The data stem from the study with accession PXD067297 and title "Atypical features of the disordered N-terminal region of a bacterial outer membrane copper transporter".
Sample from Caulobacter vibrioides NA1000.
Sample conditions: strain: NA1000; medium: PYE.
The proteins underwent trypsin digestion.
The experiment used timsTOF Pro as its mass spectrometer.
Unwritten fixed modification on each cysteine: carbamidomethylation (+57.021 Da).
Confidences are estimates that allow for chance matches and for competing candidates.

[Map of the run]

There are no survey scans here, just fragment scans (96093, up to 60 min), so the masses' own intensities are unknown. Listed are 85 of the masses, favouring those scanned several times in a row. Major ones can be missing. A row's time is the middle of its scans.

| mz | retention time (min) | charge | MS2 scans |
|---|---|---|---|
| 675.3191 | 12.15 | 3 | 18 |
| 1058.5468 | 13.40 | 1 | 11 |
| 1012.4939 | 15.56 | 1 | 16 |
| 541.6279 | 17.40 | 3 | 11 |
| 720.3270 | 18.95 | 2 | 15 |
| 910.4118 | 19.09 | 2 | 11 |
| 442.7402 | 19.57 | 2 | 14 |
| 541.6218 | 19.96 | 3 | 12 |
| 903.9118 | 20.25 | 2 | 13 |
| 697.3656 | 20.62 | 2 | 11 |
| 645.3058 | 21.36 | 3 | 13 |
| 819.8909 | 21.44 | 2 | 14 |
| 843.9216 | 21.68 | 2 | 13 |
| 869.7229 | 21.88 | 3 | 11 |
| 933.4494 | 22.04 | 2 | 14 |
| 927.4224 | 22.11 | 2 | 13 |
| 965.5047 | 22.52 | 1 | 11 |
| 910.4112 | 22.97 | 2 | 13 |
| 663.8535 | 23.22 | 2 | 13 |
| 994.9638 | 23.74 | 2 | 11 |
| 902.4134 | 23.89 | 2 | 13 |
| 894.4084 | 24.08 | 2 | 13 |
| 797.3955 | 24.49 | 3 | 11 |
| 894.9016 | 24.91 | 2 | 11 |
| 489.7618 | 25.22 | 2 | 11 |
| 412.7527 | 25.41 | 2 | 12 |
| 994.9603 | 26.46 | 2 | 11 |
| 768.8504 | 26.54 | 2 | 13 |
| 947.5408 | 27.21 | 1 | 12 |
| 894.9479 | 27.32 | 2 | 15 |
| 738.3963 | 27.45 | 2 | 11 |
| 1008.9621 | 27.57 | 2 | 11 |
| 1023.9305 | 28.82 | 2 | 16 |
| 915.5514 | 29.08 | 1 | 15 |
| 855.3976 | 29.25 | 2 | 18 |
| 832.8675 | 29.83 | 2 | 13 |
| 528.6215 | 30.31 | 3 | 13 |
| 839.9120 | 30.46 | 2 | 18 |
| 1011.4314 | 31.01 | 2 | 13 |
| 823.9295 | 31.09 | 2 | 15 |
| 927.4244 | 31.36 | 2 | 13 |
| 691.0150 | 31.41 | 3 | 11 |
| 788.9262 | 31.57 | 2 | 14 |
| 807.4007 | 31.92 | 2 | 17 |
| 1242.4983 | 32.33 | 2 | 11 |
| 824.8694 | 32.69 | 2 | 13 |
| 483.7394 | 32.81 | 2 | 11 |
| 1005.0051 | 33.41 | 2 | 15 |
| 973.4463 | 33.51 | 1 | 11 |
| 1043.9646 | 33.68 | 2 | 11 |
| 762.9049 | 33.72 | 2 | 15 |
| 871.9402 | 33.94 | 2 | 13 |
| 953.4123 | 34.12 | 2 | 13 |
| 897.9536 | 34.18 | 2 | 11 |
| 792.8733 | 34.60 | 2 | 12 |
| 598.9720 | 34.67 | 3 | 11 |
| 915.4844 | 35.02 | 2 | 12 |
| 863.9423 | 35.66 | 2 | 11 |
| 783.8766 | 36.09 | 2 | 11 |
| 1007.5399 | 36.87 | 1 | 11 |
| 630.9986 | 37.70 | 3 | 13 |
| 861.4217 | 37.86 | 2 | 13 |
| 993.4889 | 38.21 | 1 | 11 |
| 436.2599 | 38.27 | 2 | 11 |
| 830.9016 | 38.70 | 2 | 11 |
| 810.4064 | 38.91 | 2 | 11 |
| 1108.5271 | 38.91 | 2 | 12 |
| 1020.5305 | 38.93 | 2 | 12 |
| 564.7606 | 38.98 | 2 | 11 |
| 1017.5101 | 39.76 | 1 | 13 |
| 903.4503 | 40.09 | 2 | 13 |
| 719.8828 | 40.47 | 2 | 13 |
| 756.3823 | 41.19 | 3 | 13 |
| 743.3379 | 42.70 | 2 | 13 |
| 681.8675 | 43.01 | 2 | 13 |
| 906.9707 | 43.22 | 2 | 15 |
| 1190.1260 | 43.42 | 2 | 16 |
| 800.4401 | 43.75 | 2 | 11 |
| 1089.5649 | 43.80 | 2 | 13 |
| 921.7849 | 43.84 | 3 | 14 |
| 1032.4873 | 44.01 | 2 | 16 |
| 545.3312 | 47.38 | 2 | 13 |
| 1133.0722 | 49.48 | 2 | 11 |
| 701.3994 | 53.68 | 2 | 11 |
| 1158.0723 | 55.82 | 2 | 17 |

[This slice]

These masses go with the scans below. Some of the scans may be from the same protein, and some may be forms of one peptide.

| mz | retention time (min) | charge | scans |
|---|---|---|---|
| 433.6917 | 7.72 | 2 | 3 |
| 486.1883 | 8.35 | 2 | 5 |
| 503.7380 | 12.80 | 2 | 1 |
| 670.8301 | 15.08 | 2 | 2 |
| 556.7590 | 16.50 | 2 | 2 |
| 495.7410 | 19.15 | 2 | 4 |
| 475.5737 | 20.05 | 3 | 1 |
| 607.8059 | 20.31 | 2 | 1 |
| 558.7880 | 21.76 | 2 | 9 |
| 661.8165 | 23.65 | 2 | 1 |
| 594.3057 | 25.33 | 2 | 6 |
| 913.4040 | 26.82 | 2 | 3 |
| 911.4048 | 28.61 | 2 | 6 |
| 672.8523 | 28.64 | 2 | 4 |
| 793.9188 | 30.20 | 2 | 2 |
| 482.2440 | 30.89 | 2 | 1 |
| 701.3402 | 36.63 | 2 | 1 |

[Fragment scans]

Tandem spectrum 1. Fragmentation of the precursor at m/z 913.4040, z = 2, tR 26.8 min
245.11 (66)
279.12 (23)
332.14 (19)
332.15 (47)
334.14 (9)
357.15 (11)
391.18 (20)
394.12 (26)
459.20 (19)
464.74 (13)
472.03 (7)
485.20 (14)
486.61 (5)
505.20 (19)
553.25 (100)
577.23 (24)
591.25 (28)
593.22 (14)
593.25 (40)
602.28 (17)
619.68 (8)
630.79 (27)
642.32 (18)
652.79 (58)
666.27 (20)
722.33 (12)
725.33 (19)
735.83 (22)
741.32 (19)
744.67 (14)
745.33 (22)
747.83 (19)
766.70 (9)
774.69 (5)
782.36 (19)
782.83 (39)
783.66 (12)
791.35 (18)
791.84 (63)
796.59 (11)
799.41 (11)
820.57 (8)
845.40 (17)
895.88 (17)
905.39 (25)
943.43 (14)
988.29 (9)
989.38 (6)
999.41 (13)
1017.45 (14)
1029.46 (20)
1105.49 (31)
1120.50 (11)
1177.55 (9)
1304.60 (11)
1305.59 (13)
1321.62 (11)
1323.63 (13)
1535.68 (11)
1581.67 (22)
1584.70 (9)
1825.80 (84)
Interpreted peaks: 553.25 b11^2 | 1825.80 precursor | 245.11 y2 | 652.79 b13^2 | 332.15 y3 | 593.25 y5 | 782.83 b15-17^2 | 1105.49 b11 | 1581.67 b15 | 747.83 b14^2 | 791.35 b15^2 | 999.41 y8 | 1304.60 b13
Call: GGERPAATSDYQAW[+3.9949]SPE
Chance of being right: 40%

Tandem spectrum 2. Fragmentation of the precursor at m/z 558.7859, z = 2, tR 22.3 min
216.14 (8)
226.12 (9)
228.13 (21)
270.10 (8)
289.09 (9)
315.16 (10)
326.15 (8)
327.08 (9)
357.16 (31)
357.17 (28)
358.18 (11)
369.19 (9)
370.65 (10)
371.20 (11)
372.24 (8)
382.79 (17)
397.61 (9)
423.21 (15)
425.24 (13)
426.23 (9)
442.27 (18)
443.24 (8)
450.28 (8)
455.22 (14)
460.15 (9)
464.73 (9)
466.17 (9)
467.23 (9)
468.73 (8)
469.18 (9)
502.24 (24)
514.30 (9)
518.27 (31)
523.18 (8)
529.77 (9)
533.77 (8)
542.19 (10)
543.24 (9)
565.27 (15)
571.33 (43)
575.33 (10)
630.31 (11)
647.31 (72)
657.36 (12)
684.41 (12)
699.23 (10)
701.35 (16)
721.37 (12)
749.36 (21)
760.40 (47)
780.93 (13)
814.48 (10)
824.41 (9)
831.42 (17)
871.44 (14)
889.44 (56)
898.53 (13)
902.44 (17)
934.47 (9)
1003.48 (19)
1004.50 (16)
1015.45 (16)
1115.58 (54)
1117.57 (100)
Interpreted peaks: 647.31 y5 | 889.44 y7 | 760.40 y6 | 518.27 y4 | 357.17 b3 | 502.24 y8^2 | 228.13 b2 | 1003.48 y8 | 871.44 y7-18 | 371.20 y3 | 315.16 y5-18^2
Call: LNELEFSHK
Chance of being right: 99%

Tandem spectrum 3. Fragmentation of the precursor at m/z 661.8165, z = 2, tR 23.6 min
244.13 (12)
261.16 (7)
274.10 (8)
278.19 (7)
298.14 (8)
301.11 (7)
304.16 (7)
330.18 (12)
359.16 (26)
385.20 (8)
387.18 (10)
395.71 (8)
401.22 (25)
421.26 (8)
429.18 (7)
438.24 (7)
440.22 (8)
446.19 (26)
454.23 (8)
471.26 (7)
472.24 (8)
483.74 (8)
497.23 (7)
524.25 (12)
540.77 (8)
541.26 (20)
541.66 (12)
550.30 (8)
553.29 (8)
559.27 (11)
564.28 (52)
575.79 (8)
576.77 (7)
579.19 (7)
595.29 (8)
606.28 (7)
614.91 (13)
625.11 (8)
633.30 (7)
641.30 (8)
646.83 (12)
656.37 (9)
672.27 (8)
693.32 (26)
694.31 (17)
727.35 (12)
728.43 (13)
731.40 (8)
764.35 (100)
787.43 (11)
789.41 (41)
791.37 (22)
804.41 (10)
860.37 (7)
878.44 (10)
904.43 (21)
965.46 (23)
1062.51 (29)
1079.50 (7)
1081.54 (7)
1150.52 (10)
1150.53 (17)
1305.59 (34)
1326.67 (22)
Interpreted peaks: 764.35 y6 | 564.28 y4 | 359.16 b4 | 693.32 y5 | 446.19 b5 | 401.22 y3 | 541.26 b6-18 | 1150.53 y10 | 244.13 b3 | 559.27 b6 | 1079.50 y9 | 304.16 y2
Call: TAADSLAEYPER
Chance of being right: 99%

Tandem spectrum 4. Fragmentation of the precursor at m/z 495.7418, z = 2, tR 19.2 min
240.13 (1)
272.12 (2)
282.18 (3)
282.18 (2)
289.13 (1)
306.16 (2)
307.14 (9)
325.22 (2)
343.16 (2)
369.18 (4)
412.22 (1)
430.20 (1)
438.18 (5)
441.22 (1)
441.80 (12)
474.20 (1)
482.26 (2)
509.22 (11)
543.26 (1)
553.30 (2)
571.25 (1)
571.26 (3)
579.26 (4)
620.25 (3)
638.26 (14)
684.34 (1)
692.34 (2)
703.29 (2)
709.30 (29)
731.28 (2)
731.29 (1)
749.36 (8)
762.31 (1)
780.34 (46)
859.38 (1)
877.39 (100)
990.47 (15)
Interpreted peaks: 877.39 y8 | 780.34 y7 | 709.30 y6 | 990.47 precursor | 638.26 y5 | 509.22 y4 | 307.14 y2 | 438.18 y3 | 369.18 internal PAAE | 571.26 internal PAAEAM | 620.25 y5-18 | 282.18 b3 | 343.16 internal AAEA | 272.12 internal AAE | 553.30 b6 | 482.26 b5 | 240.13 internal PAA | 684.34 b7 | 289.13 y2-18 | 430.20 y8-18^2 | 859.38 y8-18
Call: LPAAEAMCK
Chance of being right: 99%

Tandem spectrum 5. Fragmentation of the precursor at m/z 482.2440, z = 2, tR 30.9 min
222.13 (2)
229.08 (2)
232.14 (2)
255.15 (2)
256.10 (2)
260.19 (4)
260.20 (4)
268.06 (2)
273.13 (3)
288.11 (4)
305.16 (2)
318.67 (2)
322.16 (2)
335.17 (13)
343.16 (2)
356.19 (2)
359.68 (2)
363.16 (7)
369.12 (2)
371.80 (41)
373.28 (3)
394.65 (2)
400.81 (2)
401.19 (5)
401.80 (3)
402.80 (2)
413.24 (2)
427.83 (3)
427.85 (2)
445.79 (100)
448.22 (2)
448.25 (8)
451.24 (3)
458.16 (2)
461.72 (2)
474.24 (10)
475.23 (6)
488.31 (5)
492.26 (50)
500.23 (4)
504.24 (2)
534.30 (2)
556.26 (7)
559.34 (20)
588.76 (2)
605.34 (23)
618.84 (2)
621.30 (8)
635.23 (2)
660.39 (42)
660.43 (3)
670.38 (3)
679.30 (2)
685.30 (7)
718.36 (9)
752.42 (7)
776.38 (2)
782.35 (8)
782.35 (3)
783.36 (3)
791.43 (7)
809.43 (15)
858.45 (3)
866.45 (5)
Interpreted peaks: 660.39 y6 | 559.34 y5 | 791.43 y7 | 488.31 y4 | 260.20 y2 | 373.28 y3
Call: DGMTADLIK
Chance of being right: 99%

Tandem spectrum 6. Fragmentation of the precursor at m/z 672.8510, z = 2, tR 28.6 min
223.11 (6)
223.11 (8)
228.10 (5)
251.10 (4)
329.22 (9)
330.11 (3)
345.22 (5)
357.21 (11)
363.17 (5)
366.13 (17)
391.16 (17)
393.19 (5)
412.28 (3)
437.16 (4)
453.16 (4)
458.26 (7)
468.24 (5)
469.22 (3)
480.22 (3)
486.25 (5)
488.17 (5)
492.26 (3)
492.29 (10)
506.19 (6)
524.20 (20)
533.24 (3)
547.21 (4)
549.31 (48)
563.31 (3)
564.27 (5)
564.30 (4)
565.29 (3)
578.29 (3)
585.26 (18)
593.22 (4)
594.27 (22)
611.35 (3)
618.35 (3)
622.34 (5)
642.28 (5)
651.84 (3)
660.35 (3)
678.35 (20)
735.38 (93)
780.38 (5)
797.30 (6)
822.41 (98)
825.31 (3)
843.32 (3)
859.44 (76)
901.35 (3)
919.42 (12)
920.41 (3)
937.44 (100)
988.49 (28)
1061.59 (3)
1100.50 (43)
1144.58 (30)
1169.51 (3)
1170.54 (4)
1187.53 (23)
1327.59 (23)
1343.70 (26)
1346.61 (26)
Interpreted peaks: 859.44 y8 | 1144.58 y11 | 988.49 y9 | 357.21 b4 | 329.22 a4 | 458.26 a5 | 486.25 b5 | 393.19 y3 | 468.24 b5-18 | 564.27 y11-17^2 | 492.26 y4
Call: TVGVEPAQAVMSR
Chance of being right: 99%
Likely also present: SASYDSGEGFGLR [z=2] - 345.22 y3 | 492.29 y4 | 524.20 b5 | 549.31 y5 | 678.35 y6 | 735.38 y7 | 822.41 y8 | 937.44 y9 | 1100.50 y10 | 1187.53 y11

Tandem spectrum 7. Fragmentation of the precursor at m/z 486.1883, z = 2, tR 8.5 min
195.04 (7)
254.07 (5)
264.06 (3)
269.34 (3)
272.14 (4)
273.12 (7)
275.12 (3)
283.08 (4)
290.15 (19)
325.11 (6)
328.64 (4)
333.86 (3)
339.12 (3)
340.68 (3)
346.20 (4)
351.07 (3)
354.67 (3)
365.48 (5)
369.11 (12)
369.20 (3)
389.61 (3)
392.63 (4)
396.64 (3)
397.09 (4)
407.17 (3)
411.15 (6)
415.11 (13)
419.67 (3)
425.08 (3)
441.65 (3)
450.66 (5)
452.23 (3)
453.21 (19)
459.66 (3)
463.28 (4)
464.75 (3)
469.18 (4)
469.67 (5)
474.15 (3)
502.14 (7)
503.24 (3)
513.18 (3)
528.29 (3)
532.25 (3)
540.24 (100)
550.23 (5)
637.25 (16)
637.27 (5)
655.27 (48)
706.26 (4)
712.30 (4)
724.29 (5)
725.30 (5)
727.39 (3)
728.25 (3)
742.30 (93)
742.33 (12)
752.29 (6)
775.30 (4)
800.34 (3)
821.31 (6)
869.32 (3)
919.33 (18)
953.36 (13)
Interpreted peaks: 540.24 y4 | 742.30 y6 | 655.27 y5 | 453.21 y3 | 290.15 y2 | 415.11 b4-17 | 502.14 b5-17 | 273.12 y2-17 | 724.29 y6-18 | 272.14 y2-18 | 419.67 y7-18^2
Call: DNSDSYDR
Chance of being right: 99%

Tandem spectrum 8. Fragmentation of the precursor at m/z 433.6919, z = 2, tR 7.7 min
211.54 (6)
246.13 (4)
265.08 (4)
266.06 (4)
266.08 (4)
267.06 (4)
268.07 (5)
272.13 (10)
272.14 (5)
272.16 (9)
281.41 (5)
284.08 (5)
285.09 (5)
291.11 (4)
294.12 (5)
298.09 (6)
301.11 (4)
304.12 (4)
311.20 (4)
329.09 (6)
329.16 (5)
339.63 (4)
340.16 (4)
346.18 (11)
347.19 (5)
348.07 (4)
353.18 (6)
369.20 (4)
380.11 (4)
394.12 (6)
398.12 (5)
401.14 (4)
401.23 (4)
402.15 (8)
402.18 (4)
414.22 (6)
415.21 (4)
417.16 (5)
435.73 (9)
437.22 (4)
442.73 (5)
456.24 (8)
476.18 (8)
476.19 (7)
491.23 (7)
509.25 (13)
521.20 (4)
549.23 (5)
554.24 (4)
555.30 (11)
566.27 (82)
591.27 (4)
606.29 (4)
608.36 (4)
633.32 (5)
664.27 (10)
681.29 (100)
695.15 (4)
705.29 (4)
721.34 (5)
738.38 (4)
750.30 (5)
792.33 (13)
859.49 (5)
Interpreted peaks: 681.29 y6 | 566.27 y5 | 792.33 y7-17 | 509.25 y4 | 346.18 y3 | 664.27 y6-17 | 491.23 y4-18 | 329.16 y3-17 | 284.08 b3-17 | 272.14 y2-17 | 301.11 b3 | 521.20 b5
Call: GQDGYGNR
Chance of being right: 99%

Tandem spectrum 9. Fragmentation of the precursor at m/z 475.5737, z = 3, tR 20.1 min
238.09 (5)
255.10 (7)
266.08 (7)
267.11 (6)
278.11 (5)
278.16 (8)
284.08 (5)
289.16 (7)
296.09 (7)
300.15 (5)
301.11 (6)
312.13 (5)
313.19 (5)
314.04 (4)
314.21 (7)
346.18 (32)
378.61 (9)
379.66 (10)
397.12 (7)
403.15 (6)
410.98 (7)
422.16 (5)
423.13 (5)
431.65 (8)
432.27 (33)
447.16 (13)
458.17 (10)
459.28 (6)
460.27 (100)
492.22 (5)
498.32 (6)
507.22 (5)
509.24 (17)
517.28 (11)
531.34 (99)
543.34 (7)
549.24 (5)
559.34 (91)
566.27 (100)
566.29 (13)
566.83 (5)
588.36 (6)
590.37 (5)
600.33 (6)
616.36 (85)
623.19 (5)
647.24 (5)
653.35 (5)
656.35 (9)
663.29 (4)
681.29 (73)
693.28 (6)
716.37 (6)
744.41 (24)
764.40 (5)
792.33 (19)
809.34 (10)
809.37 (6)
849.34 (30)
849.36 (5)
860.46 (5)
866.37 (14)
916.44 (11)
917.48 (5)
Against scan 8, this peptide measures about 558.33 Da heavier. Recurring here: that scan's y3, y4, y5 and y6.
Interpreted peaks: 460.27 b4 | 566.27 y5 | 531.34 a5 | 559.34 b5 | 616.36 b6 | 681.29 y6 | 432.27 a4 | 346.18 y3 | 849.34 y8-17 | 744.41 b7 | 792.33 y7-17 | 509.24 y4 | 866.37 y8 | 809.34 y7 | 289.16 y2 | 301.11 internal GQD | 588.36 a6 | 549.24 y5-17 | 492.22 y4-17 | 313.19 b3 | 278.11 internal GYG | 663.29 y6-18
Call: RGVFVGQDGYGNR
Chance of being right: 99%

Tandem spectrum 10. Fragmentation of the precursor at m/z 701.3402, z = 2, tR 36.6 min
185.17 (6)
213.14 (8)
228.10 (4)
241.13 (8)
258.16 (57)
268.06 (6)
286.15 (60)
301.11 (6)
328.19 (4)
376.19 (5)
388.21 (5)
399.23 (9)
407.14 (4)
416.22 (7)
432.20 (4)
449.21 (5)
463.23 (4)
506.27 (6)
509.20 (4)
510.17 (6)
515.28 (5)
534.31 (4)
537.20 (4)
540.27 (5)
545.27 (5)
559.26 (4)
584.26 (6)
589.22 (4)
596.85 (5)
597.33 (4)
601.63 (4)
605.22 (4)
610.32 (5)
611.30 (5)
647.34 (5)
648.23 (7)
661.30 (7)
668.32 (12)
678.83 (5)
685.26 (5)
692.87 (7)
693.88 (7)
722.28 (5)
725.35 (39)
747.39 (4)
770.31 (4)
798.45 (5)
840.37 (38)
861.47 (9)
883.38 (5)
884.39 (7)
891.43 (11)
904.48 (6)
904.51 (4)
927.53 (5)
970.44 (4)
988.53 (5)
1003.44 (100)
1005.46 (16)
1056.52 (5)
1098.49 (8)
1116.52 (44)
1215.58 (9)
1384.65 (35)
Interpreted peaks: 1003.44 y9 | 286.15 b2 | 258.16 a2 | 1116.52 y10 | 725.35 y7 | 840.37 y8 | 668.32 y6 | 399.23 b3 | 1215.58 y11
Call: WVIYN[+0.9840]GYAEASK
Chance of being right: 99%

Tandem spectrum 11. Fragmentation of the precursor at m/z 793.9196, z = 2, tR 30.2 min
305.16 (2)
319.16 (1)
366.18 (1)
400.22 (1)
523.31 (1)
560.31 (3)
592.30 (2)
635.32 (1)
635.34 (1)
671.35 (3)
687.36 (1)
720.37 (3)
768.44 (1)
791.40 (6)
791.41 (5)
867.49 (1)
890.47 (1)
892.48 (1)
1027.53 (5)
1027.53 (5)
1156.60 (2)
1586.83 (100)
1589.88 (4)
Interpreted peaks: 1586.83 precursor | 791.40 y8 | 1027.53 y10 | 560.31 b5 | 720.37 y7 | 592.30 y6 | 890.47 y9 | 635.32 y12^2
Call: VFALEHVAQTTASGR
Chance of being right: 90%

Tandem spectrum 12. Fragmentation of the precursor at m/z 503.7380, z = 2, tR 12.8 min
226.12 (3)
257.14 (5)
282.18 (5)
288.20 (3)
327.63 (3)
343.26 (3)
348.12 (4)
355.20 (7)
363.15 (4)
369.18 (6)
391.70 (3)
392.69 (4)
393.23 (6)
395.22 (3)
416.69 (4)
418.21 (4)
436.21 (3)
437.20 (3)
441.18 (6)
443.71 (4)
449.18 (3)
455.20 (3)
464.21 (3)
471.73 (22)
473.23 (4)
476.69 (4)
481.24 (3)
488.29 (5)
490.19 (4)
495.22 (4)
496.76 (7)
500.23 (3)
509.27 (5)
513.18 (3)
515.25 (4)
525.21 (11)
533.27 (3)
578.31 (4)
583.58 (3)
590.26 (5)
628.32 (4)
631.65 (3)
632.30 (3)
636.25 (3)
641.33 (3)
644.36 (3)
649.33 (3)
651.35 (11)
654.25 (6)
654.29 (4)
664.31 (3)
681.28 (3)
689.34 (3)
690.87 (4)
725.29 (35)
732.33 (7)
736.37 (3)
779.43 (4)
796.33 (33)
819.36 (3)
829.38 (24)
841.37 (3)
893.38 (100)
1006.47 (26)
Against scan 4, the neutral mass is about 15.99 Da heavier. The peaks in common include scan 4's b3. Moved by the same mass: that scan's y4 to 525.21, y5 to 654.25, y6 to 725.29, y7 to 796.33, y8 to 893.38.
Interpreted peaks: 893.38 y8 | 725.29 y6 | 796.33 y7 | 1006.47 precursor | 829.38 y8-64 | 525.21 y4 | 732.33 y7-64 | 369.18 internal PAAE | 654.25 y5 | 282.18 b3 | 590.26 y5-64 | 363.15 y6^2 | 495.22 precursor-17^2 | 327.63 y5^2 | 636.25 y5-18
Call: LPAAEAM[+15.9949]CK
Chance of being right: 99%

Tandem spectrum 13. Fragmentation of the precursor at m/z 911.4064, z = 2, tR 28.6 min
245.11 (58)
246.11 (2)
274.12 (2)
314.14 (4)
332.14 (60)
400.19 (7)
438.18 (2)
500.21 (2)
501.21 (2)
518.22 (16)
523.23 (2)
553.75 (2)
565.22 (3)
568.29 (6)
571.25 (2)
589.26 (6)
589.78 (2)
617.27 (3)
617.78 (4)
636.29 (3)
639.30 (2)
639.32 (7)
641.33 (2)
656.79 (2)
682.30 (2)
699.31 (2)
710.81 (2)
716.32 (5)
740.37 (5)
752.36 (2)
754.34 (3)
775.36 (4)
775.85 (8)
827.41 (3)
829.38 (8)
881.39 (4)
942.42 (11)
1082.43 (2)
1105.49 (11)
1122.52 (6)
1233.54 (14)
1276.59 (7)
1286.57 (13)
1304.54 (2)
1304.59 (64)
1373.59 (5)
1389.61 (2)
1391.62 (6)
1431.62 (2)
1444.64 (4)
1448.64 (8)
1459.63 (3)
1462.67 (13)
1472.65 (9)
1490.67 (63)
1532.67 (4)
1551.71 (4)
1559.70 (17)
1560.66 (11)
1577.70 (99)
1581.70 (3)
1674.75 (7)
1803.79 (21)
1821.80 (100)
Interpreted peaks: 1821.80 precursor | 1577.70 b15 | 1304.59 b13 | 1490.67 b14 | 332.14 y3 | 245.11 y2 | 1559.70 b15-18 | 518.22 y4 | 1233.54 b12 | 1462.67 a14 | 1286.57 b13-18 | 1560.66 b15-17 | 1105.49 b11 | 942.42 b10 | 1472.65 b14-18 | 829.38 b16-17^2 | 1276.59 a13 | 400.19 b4 | 639.32 b7 | 1674.75 b16 | 568.29 b6 | 589.26 y5 | 740.37 b8 | 314.14 y3-18 | 617.27 b12^2 | 827.41 b9 | 500.21 y4-18 | 571.25 y5-18 | 274.12 internal WS | 699.31 y6-18 | 1082.43 y9
Call: GGERPAATSDYQAWSPE
Chance of being right: 99%

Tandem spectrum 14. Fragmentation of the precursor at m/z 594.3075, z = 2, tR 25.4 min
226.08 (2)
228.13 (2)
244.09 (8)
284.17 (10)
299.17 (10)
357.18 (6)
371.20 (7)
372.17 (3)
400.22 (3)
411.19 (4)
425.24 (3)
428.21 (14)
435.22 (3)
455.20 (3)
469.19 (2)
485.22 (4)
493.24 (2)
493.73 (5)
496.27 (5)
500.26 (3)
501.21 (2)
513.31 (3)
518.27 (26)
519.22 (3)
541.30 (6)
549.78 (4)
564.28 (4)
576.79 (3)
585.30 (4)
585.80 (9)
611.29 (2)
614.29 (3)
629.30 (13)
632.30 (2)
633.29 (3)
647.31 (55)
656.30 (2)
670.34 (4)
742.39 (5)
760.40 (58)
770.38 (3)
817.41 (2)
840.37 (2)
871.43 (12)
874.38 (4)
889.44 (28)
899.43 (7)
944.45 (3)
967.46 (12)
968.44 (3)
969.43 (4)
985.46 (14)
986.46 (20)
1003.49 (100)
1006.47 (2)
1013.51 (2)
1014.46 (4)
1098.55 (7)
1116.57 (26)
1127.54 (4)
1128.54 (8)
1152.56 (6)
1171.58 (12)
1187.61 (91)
Relative to scan 2, this peptide measures about 71.04 Da heavier. Recurring here: scan 2's y3, y4, y5, y6, y7 and y8. Shifted by that mass: that scan's b2 to 299.17 (b3 here), b3 to 428.21 (b4 here).
Interpreted peaks: 1003.49 y8 | 1187.61 precursor | 760.40 y6 | 647.31 y5 | 889.44 y7 | 518.27 y4 | 1116.57 y9 | 986.46 y8-17 | 428.21 b4 | 629.30 y5-18 | 871.43 y7-18 | 299.17 b3 | 284.17 y2 | 585.80 precursor-17^2 | 244.09 internal NE | 371.20 y3 | 1098.55 y9-18 | 357.18 internal LNE | 541.30 b5 | 493.73 y8-17^2 | 742.39 y6-18 | 411.19 b4-17 | 585.30 precursor-18^2 | 670.34 b6 | 549.78 y9-18^2 | 500.26 y4-18 | 400.22 a4 | 513.31 a5 | 493.24 y8-18^2 | 226.08 internal NE-18 | 501.21 internal EFSH | 817.41 b7 | 228.13 internal LN
Call: ALNELEFSHK
Chance of being right: 99%

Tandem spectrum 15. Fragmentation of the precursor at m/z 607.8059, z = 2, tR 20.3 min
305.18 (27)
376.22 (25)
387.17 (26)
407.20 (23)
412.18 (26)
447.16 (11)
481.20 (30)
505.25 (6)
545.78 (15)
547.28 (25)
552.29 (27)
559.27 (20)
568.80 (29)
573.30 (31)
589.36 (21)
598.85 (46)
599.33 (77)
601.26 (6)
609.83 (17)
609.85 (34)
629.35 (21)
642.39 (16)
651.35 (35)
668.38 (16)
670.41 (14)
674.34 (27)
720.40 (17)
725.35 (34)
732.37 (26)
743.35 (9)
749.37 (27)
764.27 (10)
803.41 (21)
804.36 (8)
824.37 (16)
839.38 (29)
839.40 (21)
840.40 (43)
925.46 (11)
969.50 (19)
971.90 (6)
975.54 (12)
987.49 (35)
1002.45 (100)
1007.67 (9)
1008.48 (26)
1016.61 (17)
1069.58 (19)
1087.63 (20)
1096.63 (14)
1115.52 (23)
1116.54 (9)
Interpreted peaks: 1002.45 y9 | 725.35 y7 | 305.18 y3 | 376.22 b3 | 547.28 b5 | 1115.52 y10 | 839.40 y8
Call: VIYNGYAEASK
Chance of being right: 99%

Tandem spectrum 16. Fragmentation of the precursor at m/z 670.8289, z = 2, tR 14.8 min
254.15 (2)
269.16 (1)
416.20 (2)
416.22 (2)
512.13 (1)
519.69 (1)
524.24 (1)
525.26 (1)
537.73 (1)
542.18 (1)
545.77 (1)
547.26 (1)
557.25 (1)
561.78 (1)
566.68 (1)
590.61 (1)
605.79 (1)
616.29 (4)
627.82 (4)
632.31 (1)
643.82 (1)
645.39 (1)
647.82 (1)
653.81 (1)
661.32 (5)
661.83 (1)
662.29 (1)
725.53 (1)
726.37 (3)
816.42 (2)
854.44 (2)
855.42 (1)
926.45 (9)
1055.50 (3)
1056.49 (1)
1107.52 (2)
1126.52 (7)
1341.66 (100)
Interpreted peaks: no ion series assigned
Call: unidentified

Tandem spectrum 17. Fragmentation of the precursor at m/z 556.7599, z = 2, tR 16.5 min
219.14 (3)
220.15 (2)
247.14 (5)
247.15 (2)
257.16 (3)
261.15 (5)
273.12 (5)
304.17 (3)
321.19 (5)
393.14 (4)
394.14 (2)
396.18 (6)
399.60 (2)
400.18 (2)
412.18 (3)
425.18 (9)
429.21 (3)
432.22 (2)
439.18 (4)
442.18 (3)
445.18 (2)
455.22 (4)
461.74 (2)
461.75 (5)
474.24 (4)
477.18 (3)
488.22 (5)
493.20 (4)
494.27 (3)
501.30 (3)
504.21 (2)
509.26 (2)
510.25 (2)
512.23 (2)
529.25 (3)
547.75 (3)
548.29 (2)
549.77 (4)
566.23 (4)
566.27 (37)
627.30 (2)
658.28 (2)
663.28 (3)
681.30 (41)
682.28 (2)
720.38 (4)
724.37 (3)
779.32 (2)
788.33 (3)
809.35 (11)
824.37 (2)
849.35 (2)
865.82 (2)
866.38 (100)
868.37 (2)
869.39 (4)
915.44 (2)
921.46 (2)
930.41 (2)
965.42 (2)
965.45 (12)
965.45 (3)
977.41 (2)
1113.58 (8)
Relative to scan 9, the neutral mass is about 312.19 Da lighter. The peaks in common include that scan's y5, y6, y7 and y8. Moved by the same mass: that scan's b5 to 247.15 (b2 here), b6 to 304.17 (b3 here), b7 to 432.22 (b4 here).
Interpreted peaks: 866.38 y8 | 681.30 y6 | 566.27 y5 | 965.45 y9 | 809.35 y7 | 425.18 y8-17^2 | 396.18 y7-18^2 | 393.14 internal DGYG | 547.75 precursor-18^2 | 529.25 b5-18 | 304.17 b3 | 663.28 y6-18 | 849.35 y8-17 | 432.22 b4 | 824.37 b8 | 247.15 b2
Call: FVGQDGYGNR
Chance of being right: 99%

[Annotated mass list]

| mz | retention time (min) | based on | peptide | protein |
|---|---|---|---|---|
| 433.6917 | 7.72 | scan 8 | GQDGYGNR | NADH dehydrogenase (A0A0H3C8M7) |
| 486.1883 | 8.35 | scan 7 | DNSDSYDR | NADH dehydrogenase (A0A0H3C8M7) |
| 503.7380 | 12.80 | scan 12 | LPAAEAM[+15.9949]CK | rplV |
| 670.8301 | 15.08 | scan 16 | unknown | - |
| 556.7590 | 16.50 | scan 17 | FVGQDGYGNR | NADH dehydrogenase (A0A0H3C8M7) |
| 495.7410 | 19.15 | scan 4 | LPAAEAMCK | rplV |
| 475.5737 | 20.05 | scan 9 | RGVFVGQDGYGNR | NADH dehydrogenase (A0A0H3C8M7) |
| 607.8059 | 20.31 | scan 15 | VIYNGYAEASK | NADH dehydrogenase (A0A0H3C8M7) |
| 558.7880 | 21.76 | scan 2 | LNELEFSHK | rplV |
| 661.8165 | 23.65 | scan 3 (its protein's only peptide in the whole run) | TAADSLAEYPER | relE2 (rests on one peptide) |
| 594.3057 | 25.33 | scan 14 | ALNELEFSHK | rplV |
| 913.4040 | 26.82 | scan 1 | GGERPAATSDYQAW[+3.9949]SPE (only a guess) | NADH dehydrogenase (A0A0H3C8M7), if the peptide is right |
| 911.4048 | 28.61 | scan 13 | GGERPAATSDYQAWSPE | NADH dehydrogenase (A0A0H3C8M7) |
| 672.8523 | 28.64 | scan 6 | TVGVEPAQAVMSR | Glutamine amidotransferase, class I (A0A0H3CCN4) |
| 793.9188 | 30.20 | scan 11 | VFALEHVAQTTASGR | RHH DNA-binding protein (A0A0H3C8C6) |
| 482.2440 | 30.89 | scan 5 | DGMTADLIK | Glutamine amidotransferase, class I (A0A0H3CCN4) |
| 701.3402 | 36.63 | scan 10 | WVIYN[+0.9840]GYAEASK | NADH dehydrogenase (A0A0H3C8M7) |

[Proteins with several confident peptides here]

- Scans 2, 4, 12 and 14: 3 peptides of Large ribosomal subunit protein uL22 (rplV, Q9A8U8). These scans cover residues 10-18 and 44-53 of its 126 residues.
- Scans 5 and 6: 2 peptides of Glutamine amidotransferase, class I (CCNA_03234, A0A0H3CCN4). These scans cover residues 14-26 and 91-99 of its 249 residues.
- Scans 7, 8, 9, 10, 13, 15 and 17: 7 peptides of NADH dehydrogenase (CCNA_01964, A0A0H3C8M7). These scans cover residues 23-35, 41-48, 53-64 and 115-131 of its 131 residues. Scan 1 may belong here too.